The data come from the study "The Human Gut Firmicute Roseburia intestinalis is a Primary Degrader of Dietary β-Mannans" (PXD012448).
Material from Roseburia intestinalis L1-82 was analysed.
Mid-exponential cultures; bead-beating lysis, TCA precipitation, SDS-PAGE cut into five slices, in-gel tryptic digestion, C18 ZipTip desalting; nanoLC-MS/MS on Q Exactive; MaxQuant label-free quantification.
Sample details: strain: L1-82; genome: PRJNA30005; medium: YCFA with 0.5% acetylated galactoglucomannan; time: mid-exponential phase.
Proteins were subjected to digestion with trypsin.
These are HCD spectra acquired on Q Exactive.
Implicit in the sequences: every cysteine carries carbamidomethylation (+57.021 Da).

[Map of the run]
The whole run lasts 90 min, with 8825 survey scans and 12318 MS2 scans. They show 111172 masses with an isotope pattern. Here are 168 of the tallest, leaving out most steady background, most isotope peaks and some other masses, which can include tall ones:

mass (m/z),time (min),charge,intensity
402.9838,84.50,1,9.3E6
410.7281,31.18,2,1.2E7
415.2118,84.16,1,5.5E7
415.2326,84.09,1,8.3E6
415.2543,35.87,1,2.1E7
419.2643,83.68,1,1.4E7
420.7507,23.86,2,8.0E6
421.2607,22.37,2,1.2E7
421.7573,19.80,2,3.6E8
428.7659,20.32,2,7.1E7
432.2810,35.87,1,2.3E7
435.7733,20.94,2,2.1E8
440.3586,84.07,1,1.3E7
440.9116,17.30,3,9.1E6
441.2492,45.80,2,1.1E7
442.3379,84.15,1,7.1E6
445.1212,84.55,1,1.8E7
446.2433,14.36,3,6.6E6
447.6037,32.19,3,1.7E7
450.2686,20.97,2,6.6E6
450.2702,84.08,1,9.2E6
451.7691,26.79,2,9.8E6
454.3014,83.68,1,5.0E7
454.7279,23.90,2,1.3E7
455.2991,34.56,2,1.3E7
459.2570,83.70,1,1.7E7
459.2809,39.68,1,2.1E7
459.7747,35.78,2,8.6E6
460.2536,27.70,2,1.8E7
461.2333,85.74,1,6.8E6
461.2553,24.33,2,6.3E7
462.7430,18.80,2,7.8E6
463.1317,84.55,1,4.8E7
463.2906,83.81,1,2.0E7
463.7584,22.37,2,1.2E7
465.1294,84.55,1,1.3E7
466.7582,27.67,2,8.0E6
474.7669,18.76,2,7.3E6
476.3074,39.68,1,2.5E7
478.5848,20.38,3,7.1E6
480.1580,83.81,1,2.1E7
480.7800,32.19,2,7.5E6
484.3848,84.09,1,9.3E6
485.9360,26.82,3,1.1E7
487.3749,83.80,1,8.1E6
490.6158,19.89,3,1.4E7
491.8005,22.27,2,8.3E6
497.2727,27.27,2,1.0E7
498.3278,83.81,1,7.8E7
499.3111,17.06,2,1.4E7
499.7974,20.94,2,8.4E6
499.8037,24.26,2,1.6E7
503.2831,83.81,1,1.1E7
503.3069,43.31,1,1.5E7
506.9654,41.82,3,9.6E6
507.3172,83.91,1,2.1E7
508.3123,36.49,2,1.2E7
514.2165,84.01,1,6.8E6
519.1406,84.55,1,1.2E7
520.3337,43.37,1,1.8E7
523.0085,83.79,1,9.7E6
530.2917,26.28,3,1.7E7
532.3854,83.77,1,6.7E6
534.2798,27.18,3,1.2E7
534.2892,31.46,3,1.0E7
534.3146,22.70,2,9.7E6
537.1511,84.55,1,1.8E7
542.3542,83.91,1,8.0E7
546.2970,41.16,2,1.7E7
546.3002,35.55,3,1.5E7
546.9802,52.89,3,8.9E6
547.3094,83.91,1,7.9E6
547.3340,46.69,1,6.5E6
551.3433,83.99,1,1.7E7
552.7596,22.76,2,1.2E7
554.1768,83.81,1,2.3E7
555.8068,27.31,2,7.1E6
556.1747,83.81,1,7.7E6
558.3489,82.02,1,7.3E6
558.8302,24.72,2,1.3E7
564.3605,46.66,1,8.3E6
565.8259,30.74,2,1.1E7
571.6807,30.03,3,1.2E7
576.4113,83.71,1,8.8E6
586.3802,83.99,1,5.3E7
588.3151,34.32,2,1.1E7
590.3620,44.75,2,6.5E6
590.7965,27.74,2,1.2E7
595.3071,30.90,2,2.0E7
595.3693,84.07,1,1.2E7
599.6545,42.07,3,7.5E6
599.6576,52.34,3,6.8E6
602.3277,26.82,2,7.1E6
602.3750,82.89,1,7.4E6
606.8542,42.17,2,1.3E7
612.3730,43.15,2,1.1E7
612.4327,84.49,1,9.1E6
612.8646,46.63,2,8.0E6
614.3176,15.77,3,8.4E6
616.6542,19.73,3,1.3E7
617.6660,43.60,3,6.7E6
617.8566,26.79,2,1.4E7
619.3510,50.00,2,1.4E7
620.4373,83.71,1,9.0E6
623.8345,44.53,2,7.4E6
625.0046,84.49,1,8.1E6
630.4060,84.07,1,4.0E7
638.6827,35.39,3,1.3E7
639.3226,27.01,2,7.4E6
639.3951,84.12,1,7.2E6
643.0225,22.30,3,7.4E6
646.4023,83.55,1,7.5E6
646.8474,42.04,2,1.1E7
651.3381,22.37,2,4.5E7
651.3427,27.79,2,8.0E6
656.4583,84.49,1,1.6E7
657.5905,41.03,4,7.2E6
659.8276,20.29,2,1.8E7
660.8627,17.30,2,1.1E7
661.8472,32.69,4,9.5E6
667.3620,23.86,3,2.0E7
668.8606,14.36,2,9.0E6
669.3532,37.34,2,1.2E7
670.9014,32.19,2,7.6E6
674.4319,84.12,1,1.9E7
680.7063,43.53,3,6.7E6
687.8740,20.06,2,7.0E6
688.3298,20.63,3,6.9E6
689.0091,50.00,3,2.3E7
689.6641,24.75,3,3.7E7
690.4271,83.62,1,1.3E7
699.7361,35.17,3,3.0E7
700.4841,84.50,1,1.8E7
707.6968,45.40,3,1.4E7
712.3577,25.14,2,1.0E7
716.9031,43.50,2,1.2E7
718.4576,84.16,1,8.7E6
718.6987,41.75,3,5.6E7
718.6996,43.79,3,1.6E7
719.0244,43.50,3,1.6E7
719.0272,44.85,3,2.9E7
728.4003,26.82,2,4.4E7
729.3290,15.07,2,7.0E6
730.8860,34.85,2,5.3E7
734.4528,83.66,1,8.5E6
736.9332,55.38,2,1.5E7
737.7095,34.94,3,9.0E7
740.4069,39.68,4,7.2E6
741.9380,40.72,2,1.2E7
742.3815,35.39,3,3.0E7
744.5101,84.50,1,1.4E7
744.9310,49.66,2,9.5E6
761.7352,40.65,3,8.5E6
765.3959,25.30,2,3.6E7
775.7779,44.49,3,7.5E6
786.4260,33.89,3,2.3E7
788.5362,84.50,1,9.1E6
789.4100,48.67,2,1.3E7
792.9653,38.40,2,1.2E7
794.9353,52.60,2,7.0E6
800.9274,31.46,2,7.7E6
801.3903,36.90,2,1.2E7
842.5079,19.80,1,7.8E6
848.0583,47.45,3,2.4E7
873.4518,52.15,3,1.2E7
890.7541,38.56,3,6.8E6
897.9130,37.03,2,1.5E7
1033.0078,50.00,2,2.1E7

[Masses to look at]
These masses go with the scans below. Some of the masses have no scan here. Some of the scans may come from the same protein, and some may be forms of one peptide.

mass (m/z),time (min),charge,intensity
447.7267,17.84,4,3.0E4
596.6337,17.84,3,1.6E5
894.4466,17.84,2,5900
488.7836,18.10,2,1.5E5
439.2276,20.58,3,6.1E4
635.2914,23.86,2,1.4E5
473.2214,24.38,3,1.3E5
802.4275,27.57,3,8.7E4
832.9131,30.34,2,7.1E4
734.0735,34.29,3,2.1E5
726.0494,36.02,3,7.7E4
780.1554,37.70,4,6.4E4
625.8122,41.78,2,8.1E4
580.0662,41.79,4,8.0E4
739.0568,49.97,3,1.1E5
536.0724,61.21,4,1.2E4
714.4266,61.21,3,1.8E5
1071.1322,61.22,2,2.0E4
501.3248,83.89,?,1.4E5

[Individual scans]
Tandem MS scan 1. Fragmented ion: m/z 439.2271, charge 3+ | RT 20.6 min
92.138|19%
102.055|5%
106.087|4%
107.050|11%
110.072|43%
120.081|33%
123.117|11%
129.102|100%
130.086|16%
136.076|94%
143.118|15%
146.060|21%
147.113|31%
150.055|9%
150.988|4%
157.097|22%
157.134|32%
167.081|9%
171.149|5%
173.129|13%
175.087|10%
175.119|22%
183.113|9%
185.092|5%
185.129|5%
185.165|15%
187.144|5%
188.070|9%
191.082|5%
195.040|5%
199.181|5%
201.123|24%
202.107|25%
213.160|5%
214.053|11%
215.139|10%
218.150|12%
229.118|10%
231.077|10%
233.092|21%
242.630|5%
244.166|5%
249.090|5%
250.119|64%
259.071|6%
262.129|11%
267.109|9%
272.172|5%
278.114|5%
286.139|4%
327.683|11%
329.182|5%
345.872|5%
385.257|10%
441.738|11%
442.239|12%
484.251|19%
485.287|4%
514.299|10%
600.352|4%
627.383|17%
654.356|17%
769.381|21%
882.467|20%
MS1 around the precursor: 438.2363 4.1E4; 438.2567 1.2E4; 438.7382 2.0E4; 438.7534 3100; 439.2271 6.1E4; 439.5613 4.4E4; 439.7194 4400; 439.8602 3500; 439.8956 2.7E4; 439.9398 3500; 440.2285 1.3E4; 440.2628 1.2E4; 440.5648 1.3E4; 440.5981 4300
Matches:
- NYGVLDGIHEAK [very strong]
From: Aminotransferase/MSMEI_6121 (RIL182_03212, C7G766)
What each peak is:
102.055 E immonium
110.072 H immonium
129.102 y1-H2O
130.086 y1-NH3
136.076 Y immonium
147.113 y1
201.123 y2-NH3
218.150 y2
242.630 y4++
250.119 a2
278.114 b2
286.139 LDG internal
327.683 y6++
329.182 y3-H2O
441.738 y8++
442.239 y8++ iso1
484.251 y4
654.356 y6
769.381 y7
882.467 y8

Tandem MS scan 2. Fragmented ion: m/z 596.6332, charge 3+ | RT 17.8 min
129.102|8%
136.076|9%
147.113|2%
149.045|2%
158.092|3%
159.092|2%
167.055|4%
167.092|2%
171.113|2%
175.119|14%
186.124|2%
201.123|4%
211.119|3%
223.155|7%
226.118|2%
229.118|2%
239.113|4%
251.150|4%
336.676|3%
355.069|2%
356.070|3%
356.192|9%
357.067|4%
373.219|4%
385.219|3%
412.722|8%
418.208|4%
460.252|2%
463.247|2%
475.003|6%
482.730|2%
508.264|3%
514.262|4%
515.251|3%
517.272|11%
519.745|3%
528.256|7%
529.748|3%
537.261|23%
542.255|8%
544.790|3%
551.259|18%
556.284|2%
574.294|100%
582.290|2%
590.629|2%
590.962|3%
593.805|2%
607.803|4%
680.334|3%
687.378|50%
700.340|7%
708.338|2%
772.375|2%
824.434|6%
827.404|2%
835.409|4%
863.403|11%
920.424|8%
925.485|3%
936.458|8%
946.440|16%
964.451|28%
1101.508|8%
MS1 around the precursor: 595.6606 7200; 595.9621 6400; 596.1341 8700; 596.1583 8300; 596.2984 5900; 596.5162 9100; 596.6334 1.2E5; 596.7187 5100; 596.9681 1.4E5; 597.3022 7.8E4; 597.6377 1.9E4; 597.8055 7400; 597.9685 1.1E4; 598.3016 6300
Matches:
- VEREWYTHIGGSPTR [very strong]
From: Thymidylate synthase ThyX (thyX, A0AAQ2Z7A3)
What each peak is:
136.076 Y immonium
158.092 y1-NH3
159.092 W immonium
171.113 IG internal
175.119 y1
201.123 a2
211.119 TH-CO internal
223.155 HI-CO internal
229.118 b2
239.113 TH internal
251.150 HI internal
356.192 y3-NH3
373.219 y3
385.219 b3
412.722 y8++
460.252 y4
463.247 y9++
482.730 b7++
514.262 b4
517.272 y5
542.255 b8-H2O++
551.259 b8++
556.284 y6-H2O
574.294 y6
590.629 parent-H2O+++
590.962 parent-NH3+++
607.803 b9++
687.378 y7
700.340 b5
708.338 b12++
824.434 y8
835.409 a6
863.403 b6
925.485 y9
936.458 a7
946.440 b7-H2O
964.451 b7
1101.508 b8

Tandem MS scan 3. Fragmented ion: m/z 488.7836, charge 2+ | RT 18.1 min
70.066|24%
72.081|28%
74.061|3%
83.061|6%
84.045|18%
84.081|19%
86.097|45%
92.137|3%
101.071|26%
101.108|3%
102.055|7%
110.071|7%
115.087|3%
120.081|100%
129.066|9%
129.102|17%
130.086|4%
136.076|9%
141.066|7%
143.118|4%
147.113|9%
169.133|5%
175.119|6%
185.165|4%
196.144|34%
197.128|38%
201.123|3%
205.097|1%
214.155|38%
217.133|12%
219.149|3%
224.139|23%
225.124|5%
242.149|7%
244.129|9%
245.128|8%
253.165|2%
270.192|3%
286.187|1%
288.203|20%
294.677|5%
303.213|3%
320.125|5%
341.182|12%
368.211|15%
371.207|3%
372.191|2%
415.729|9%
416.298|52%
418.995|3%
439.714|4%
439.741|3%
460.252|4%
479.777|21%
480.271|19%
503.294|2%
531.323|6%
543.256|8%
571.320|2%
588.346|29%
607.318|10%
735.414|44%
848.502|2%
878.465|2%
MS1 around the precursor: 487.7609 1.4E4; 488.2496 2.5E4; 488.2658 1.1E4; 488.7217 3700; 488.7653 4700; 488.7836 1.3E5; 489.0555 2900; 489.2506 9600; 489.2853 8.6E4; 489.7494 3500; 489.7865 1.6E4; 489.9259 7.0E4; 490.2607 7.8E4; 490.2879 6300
Matches:
- QLFGDIRK [very strong]
From: Thymidylate synthase ThyX (thyX, A0AAQ2Z7A3)
What each peak is:
84.045 Q-NH3 immonium
84.081 K-NH3 immonium
86.097 L/I immonium
101.071 a1
101.108 K immonium
120.081 F immonium
129.102 y1-H2O
130.086 y1-NH3
147.113 y1
205.097 FG internal
214.155 a2
224.139 b2-H2O
225.124 b2-NH3
242.149 b2
270.192 IR internal
286.187 y2-NH3
294.677 y5++
303.213 y2
320.125 FGD internal
368.211 y6++
371.207 b3-H2O
372.191 b3-NH3
415.729 b7++
416.298 y3
479.777 parent-H2O++
480.271 parent-NH3++
531.323 y4
543.256 b5-H2O
571.320 y5-NH3
588.346 y5
735.414 y6
848.502 y7

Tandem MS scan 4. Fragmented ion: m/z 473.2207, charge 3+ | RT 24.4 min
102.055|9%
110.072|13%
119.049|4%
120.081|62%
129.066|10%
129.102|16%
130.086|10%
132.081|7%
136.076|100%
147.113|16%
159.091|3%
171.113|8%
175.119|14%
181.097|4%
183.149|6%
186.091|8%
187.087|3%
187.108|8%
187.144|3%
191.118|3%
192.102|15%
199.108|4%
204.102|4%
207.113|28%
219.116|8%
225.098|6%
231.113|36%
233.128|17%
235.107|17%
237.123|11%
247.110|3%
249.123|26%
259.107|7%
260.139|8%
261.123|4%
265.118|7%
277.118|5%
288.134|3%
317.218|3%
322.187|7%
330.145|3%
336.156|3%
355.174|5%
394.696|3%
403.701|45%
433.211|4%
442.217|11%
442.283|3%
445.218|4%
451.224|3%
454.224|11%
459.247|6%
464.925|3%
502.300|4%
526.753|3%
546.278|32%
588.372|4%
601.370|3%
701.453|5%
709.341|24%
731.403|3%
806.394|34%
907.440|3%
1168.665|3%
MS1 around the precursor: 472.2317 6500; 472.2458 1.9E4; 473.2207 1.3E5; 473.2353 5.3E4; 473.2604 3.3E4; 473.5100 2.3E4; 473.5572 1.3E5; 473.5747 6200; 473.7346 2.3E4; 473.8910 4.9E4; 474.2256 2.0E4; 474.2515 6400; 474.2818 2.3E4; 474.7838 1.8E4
Matches:
- EFAYTPYSHFR [strong]
From: Cytidine deaminase (cdd, C7GDF8)
What each peak is:
102.055 a1
110.072 H immonium
120.081 F immonium
136.076 Y immonium
171.113 TP-CO internal
175.119 y1
181.097 TP-H2O internal
199.108 TP internal
207.113 AY-CO internal
225.098 SH internal
233.128 PY-CO internal
235.107 AY internal
237.123 YT-CO internal
247.110 YT-H2O internal
249.123 a2
259.107 b2-H2O
261.123 PY internal
265.118 YT internal
277.118 b2
322.187 y2
330.145 b3-H2O
336.156 AYT internal
355.174 y5++
394.696 y6-H2O++
403.701 y6++
433.211 AYTP internal
442.217 y3-NH3
445.218 y7-H2O++
454.224 y7++
459.247 y3
526.753 y8-H2O++
546.278 y4
709.341 y5
806.394 y6
907.440 y7

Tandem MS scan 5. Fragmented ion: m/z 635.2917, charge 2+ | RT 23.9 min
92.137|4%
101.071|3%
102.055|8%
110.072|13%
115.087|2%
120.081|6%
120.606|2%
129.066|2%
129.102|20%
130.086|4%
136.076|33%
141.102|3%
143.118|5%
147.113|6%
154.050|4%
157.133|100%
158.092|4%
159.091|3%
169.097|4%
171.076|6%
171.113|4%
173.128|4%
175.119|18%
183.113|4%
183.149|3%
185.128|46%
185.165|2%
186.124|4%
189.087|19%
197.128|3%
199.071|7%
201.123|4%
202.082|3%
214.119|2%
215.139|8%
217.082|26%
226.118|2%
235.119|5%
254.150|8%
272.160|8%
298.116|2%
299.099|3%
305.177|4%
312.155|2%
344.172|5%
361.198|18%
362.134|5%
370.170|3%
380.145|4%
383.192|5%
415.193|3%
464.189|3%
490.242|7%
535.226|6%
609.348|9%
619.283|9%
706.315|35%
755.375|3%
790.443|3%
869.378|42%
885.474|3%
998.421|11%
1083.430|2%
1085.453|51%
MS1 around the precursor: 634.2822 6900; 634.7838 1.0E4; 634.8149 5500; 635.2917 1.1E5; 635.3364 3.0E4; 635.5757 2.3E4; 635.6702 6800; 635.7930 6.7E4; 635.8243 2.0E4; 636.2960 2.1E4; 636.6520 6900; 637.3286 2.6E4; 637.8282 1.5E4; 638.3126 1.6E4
Matches:
- ALSEYSEEWR [very strong]
From: Thymidylate synthase ThyX (thyX, A0AAQ2Z7A3)
What each peak is:
102.055 E immonium
136.076 Y immonium
157.133 a2
158.092 y1-NH3
159.091 W immonium
173.128 LS-CO internal
175.119 y1
183.113 LS-H2O internal
185.128 b2
189.087 SE-CO internal
199.071 SE-H2O internal
201.123 LS internal
217.082 SE internal
254.150 b3-H2O
272.160 b3
344.172 y2-NH3
361.198 y2
362.134 SEY-H2O internal
380.145 SEY internal
383.192 b4-H2O
490.242 y3
619.283 y4
706.315 y5
869.378 y6
998.421 y7
1085.453 y8

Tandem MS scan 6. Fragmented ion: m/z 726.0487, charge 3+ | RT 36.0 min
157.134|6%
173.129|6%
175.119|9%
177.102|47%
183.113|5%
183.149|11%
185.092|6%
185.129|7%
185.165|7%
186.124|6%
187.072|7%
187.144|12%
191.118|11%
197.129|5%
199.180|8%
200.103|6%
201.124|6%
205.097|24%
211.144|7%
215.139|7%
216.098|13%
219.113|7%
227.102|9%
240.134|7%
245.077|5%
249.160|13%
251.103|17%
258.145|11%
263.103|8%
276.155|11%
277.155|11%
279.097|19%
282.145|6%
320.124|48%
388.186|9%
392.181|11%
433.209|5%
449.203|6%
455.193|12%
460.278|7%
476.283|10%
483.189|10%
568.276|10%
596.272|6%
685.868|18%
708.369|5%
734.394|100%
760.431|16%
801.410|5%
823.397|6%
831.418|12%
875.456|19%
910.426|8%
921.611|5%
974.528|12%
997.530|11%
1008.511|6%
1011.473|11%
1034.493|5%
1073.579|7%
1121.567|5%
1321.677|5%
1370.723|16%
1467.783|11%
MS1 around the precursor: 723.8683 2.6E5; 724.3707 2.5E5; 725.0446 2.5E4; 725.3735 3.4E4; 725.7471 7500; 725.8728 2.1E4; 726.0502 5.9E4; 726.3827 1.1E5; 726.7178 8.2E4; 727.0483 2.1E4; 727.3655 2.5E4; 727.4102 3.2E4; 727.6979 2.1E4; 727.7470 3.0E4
Matches:
- GFDYIIPPSIQNNKEALEK [very strong]
From: Thymidylate synthase ThyX (thyX, A0AAQ2Z7A3)
What each peak is:
157.134 AL-CO internal
173.129 SI-CO internal
177.102 a2
183.113 SI-H2O internal
183.149 IP-CO internal
185.092 PS internal
185.129 AL internal
201.124 SI internal
205.097 b2
211.144 IP internal
249.160 YI-CO internal
251.103 DY-CO internal
258.145 y2-H2O
263.103 FD internal
276.155 y2
277.155 YI internal
279.097 DY internal
282.145 PPS internal
320.124 b3
392.181 DYI internal
455.193 a4
460.278 y4
483.189 b4
568.276 a5
596.272 b5
685.868 y12++
734.394 y13++
1370.723 y12
1467.783 y13

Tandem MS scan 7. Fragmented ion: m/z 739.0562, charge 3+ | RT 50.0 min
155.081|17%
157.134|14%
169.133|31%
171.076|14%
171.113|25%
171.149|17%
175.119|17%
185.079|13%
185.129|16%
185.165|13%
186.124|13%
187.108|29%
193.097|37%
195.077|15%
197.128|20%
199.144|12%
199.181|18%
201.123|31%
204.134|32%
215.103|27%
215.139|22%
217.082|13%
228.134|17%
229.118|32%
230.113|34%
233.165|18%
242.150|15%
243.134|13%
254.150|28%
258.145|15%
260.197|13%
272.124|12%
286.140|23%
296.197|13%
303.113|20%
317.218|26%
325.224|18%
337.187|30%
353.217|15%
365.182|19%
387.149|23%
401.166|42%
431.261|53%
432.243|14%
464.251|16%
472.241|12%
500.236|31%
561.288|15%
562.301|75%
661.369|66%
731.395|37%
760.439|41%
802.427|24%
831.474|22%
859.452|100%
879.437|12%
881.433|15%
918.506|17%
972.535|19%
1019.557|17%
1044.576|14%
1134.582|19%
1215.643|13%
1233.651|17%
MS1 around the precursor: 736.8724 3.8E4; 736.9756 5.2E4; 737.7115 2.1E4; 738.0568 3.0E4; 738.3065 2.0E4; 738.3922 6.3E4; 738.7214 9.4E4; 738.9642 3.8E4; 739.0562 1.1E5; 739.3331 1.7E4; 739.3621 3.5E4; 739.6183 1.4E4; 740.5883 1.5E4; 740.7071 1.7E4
Matches:
- GDIDVQGPVVVDTSAVVMGNIK with an M+2 precursor [very strong]
From: Polymer-forming cytoskeletal (RIL182_02156, A0AAQ2UBL3)
What each peak is:
254.150 GPV internal
258.145 a3
260.197 y2
286.140 b3
296.197 PVV internal
303.113 MGN internal
353.217 GPVV internal
401.166 b4
431.261 y4
472.241 a5
500.236 b5
562.301 y5
661.369 y6
760.439 y7
831.474 y8
881.433 b9
918.506 y9
1019.557 y10
1134.582 y11
1215.643 y12-H2O
1233.651 y12

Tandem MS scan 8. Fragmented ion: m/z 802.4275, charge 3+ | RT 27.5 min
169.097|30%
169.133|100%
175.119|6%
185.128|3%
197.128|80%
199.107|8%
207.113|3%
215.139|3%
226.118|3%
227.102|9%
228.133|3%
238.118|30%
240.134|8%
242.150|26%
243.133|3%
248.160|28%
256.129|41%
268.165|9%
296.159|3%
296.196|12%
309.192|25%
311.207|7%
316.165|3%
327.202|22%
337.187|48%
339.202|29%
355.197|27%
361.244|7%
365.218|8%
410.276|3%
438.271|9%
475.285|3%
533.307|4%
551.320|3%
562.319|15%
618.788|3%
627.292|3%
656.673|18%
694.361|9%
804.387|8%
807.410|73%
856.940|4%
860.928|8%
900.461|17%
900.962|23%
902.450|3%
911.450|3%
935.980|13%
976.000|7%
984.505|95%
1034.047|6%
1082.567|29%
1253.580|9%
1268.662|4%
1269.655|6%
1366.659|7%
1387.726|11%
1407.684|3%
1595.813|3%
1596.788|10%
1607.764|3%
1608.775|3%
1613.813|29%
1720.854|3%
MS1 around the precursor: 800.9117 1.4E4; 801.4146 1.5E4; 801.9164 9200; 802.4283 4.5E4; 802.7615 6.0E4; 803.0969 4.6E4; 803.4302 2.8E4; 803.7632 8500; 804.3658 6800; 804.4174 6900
Matches:
- AAVPVPASVPEPERNETVSNITK [very strong]
From: Polymer-forming cytoskeletal (RIL182_02156, A0AAQ2UBL3)
What each peak is:
169.097 PA internal
169.133 VP-CO internal
197.128 VP internal
199.107 PE-CO internal
215.139 IT internal
227.102 PE internal
228.133 NI internal
238.118 PAS-H2O internal
242.150 b3
248.160 y2
256.129 PAS internal
268.165 AVP internal
296.196 VPV internal
311.207 a4
339.202 b4
355.197 VPAS internal
361.244 y3
365.218 PVPA internal
410.276 a5
438.271 b5
475.285 y4
551.320 PVPASV internal
562.319 y5
694.361 y12++
807.410 y14++
856.940 y15++
900.461 y16++
900.962 y16++ iso1
935.980 y17++
976.000 y18-NH3++
984.505 y18++
1034.047 y19++
1082.567 y20++
1387.726 y12
1595.813 y14-H2O
1596.788 y14-NH3
1613.813 y14

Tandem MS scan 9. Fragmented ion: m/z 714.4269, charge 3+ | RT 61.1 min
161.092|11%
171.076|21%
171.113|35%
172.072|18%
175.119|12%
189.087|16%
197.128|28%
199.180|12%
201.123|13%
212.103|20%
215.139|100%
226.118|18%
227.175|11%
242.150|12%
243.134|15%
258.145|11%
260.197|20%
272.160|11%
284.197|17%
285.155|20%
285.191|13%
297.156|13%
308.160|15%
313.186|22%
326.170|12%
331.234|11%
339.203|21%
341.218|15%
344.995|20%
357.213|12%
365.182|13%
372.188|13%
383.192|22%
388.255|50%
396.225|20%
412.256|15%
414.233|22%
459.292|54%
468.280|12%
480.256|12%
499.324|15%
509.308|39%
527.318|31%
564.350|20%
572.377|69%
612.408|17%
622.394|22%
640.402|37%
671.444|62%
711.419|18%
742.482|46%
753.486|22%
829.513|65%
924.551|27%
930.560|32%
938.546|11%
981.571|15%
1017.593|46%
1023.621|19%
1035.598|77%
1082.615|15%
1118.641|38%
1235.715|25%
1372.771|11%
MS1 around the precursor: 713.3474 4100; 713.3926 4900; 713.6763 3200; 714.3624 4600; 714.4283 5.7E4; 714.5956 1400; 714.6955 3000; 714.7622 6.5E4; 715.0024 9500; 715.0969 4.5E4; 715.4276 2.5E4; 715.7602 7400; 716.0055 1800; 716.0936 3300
Matches:
- IGLGSVIIGNVTSTSAVIAGAIK [very strong]
From: Polymer-forming cytoskeletal (RIL182_02156, A0AAQ2UBL3)
What each peak is:
161.092 TS-CO internal
171.076 TS-H2O internal
171.113 b2
172.072 GN internal
189.087 TS internal
199.180 II-CO internal
201.123 VT internal
227.175 II internal
242.150 IAG internal
258.145 LGS internal
260.197 y2
284.197 b3
285.155 IGN internal
313.186 IAGA internal
331.234 y3
341.218 b4
357.213 LGSV internal
372.188 GNVT internal
388.255 y4
459.292 y5
499.324 a6
527.318 b6
572.377 y6
612.408 a7
622.394 b7-H2O
640.402 b7
671.444 y7
742.482 y8
753.486 b8
829.513 y9
924.551 b10
930.560 y10
1017.593 y11
1023.621 b11
1118.641 y12
Likely co-fragmented peptide: EITGILAAHSIPNLFYILR [z=3] - y1 175.119, b2 243.134, y4 564.350, y5 711.419, y7 938.546, y8 1035.598, y10 1235.715, y11 1372.771

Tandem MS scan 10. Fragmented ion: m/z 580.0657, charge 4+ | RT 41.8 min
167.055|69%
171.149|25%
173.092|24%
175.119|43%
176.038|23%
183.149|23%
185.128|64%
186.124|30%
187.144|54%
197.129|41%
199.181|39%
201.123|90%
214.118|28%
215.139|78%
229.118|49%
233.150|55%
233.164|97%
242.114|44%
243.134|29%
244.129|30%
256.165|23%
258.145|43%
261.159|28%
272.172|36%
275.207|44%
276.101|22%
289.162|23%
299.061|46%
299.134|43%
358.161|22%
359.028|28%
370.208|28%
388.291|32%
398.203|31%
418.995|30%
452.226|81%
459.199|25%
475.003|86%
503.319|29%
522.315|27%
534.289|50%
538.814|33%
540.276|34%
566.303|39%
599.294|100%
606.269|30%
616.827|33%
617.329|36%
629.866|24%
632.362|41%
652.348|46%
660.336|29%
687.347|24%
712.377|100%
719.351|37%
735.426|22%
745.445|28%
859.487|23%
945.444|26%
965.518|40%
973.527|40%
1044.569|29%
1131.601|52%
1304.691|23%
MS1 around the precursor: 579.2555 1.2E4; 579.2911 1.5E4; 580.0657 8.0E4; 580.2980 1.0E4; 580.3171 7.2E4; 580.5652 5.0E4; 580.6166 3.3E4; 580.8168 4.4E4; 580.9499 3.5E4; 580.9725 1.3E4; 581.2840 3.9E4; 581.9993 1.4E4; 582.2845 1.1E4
Matches:
- ITFPGSGVAAIATSANNLEDIKK [very strong]
From: Aminotransferase/MSMEI_6121 (RIL182_03212, C7G766)
What each peak is:
187.144 a2
197.129 b2-H2O
215.139 b2
242.114 PGS internal
244.129 SGV internal
256.165 AAI internal
275.207 y2
299.134 PGSG internal
358.161 LED internal
388.291 y3
398.203 PGSGV internal
503.319 y4
566.303 y10++
616.827 y11++
617.329 y11++ iso1
632.362 y5
652.348 y12++
660.336 b7
745.445 y6
859.487 y7
973.527 y8
1044.569 y9
1131.601 y10

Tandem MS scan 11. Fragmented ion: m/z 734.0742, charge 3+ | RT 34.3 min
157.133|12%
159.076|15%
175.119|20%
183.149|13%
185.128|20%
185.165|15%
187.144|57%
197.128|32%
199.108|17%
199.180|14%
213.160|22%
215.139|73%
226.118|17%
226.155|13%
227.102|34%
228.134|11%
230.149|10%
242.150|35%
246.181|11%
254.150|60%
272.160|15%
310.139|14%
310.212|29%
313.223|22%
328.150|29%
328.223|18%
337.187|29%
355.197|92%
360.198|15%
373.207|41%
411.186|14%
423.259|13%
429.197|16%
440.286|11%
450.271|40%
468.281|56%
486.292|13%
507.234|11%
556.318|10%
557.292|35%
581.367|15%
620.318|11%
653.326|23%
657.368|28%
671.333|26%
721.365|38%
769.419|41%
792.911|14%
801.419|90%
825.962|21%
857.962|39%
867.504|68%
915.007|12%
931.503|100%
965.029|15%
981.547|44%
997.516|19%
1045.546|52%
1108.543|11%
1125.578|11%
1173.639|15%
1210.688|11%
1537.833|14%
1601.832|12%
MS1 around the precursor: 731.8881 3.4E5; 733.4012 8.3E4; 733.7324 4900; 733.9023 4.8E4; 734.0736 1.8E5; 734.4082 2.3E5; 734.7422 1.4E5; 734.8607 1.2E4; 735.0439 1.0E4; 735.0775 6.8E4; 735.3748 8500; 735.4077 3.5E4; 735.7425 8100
Matches:
- GTITILPETTKNPITLM(+15.99)GQR [very strong]
From: Thymidylate synthase ThyX (thyX, A0AAQ2Z7A3)
What each peak is:
159.076 b2
175.119 y1
187.144 TI-CO internal
197.128 TI-H2O internal
199.108 PE-CO internal
215.139 TI internal
227.102 PE internal
230.149 TK internal
254.150 b3-H2O
272.160 b3
310.139 PET-H2O internal
310.212 ITI-H2O internal
328.150 PET internal
328.223 ITI internal
355.197 b4-H2O
360.198 y3
373.207 b4
429.197 PETT internal
468.281 b5-H2O
486.292 b5
507.234 y4
556.318 y5-CH4SO
557.292 PETTK internal
581.367 b6-H2O
620.318 y5
657.368 y6-CH4SO
671.333 PETTKN internal
721.365 y6
769.419 y14-CH4SO++
792.911 y14-NH3++
801.419 y14++
825.962 y15-CH4SO++
857.962 y15++
867.504 y8-CH4SO
931.503 y8
965.029 y17++
981.547 y9-CH4SO
1045.546 y9
1173.639 y10
1210.688 y11-CH4SO
1537.833 y14-CH4SO
1601.832 y14

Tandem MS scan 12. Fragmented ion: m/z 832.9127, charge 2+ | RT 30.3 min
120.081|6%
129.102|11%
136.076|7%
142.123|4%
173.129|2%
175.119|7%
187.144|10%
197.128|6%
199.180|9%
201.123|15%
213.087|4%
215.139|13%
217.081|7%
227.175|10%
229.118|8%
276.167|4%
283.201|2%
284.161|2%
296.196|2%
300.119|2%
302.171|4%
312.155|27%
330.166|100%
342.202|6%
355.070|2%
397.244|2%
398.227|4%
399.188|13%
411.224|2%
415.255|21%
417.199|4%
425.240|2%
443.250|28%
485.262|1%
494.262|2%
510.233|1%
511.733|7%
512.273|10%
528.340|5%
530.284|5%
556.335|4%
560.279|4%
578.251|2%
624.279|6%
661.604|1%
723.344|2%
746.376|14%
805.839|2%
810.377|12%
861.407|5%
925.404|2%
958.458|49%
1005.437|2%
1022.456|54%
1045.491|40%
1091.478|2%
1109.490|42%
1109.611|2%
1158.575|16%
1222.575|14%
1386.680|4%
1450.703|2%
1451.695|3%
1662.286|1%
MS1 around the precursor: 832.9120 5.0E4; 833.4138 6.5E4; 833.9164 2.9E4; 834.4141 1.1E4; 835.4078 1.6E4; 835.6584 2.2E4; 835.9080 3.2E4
Matches: unassigned

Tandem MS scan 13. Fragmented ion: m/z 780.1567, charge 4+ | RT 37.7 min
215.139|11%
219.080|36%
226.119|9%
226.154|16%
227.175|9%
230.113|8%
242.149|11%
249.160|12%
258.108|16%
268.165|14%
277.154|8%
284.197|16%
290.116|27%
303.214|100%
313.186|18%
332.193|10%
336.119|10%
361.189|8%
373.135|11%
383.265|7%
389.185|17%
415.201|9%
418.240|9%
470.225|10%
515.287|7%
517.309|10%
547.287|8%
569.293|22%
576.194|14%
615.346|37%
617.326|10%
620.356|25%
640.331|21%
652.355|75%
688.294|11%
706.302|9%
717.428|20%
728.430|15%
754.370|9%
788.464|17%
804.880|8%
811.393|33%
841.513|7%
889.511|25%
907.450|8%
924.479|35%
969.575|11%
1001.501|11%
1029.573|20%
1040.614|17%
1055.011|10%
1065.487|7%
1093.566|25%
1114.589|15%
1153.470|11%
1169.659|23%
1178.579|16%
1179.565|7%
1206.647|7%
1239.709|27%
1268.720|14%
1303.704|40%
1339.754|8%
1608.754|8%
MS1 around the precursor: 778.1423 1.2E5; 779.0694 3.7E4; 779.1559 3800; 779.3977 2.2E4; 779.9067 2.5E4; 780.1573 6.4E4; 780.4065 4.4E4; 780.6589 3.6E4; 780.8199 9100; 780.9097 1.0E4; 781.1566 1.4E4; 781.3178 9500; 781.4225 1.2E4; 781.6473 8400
Matches:
- ALQEDYGIPKEDVANGLPLGM(+15.99)TASIVDKR with an M+1 precursor [moderate]
- ALQEDYGIPKEDVAN(+0.98)GLPLGM(+15.99)TASIVDKR [very weak]
The 1 Da shift has two readings: isotope or deamidation.
From: Thymidylate synthase ThyX (thyX, A0AAQ2Z7A3)
What each peak is for the first candidate:
268.165 GIP internal
303.214 y2
313.186 b3
336.119 DYG internal
373.135 QED internal
415.201 PLGM(+15.99) internal
418.240 y3
470.225 PKED internal
515.287 y10-CH4SO++
517.309 y4
547.287 y10++
569.293 PKEDV internal
620.356 y12-CH4SO++
640.331 PKEDVA internal
652.355 y12++
717.428 y6
788.464 y7
889.511 y8
907.450 b17++
1029.573 y10-CH4SO
1093.566 y10
1206.647 y11
1239.709 y12-CH4SO
1303.704 y12

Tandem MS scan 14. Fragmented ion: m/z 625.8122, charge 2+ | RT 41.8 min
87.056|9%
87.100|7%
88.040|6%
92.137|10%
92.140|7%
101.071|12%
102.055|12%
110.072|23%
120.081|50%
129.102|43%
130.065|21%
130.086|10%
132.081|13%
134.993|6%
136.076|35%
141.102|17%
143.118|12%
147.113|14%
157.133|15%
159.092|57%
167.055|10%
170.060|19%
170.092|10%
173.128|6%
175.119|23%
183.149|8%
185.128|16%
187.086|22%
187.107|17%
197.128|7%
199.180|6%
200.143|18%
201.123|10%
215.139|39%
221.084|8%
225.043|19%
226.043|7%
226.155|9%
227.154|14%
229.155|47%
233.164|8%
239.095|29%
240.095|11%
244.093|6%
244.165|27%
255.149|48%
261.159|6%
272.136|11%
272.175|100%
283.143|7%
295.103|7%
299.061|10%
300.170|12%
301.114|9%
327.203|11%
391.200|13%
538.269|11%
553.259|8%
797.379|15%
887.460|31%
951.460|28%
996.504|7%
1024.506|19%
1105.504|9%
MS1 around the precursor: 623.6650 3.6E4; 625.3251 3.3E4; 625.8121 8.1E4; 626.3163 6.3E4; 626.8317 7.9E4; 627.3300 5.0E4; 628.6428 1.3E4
Matches:
- WIADNLFM(+15.99)PK [strong]
From: Thymidylate synthase ThyX (thyX, A0AAQ2Z7A3)
What each peak is:
87.056 N immonium
88.040 D immonium
120.081 F immonium
129.102 y1-H2O
130.086 y1-NH3
147.113 y1
159.092 W immonium
226.155 y2-H2O
244.165 y2
272.175 a2
300.170 b2
301.114 ADN internal
327.203 y3-CH4SO
391.200 y3
538.269 y4
887.460 y8-CH4SO
951.460 y8

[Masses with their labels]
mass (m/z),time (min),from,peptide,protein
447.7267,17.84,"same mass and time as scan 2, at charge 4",VEREWYTHIGGSPTR,thyX
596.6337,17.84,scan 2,VEREWYTHIGGSPTR,thyX
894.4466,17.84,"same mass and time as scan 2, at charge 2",VEREWYTHIGGSPTR,thyX
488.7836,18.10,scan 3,QLFGDIRK,thyX
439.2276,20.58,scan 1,NYGVLDGIHEAK,Aminotransferase/MSMEI_6121 (C7G766)
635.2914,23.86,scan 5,ALSEYSEEWR,thyX
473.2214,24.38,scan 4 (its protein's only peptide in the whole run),EFAYTPYSHFR,cdd (rests on one peptide)
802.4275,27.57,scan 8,AAVPVPASVPEPERNETVSNITK,Polymer-forming cytoskeletal (A0AAQ2UBL3)
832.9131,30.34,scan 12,unknown,-
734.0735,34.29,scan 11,GTITILPETTKNPITLM(+15.99)GQR,thyX
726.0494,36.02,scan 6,GFDYIIPPSIQNNKEALEK,thyX
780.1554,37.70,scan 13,ALQEDYGIPKEDVANGLPLGM(+15.99)TASIVDKR with an M+1 precursor (uncertain),thyX
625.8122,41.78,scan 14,WIADNLFM(+15.99)PK,thyX
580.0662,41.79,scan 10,ITFPGSGVAAIATSANNLEDIKK,Aminotransferase/MSMEI_6121 (C7G766)
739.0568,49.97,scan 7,GDIDVQGPVVVDTSAVVMGNIK with an M+2 precursor,Polymer-forming cytoskeletal (A0AAQ2UBL3)
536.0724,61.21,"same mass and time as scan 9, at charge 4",IGLGSVIIGNVTSTSAVIAGAIK,Polymer-forming cytoskeletal (A0AAQ2UBL3)
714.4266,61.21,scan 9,IGLGSVIIGNVTSTSAVIAGAIK,Polymer-forming cytoskeletal (A0AAQ2UBL3)
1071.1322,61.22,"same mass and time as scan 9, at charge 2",IGLGSVIIGNVTSTSAVIAGAIK,Polymer-forming cytoskeletal (A0AAQ2UBL3)
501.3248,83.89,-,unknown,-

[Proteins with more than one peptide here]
- Scans 1 and 10: 2 peptides of Aminotransferase/MSMEI_6121 (RIL182_03212, C7G766). These scans cover residues 71-82 and 260-282 of its 428 residues.
- Scans 2, 3, 5, 6, 11, 13 and 14: 7 peptides of Thymidylate synthase ThyX (thyX, A0AAQ2Z7A3). These scans cover residues 2-21, 68-82, 96-114, 128-156 and 179-206 of its 232 residues.
- Scans 7, 8 and 9: 3 peptides of Polymer-forming cytoskeletal (RIL182_02156, A0AAQ2UBL3). These scans cover residues 88-110 and 207-251 of its 289 residues.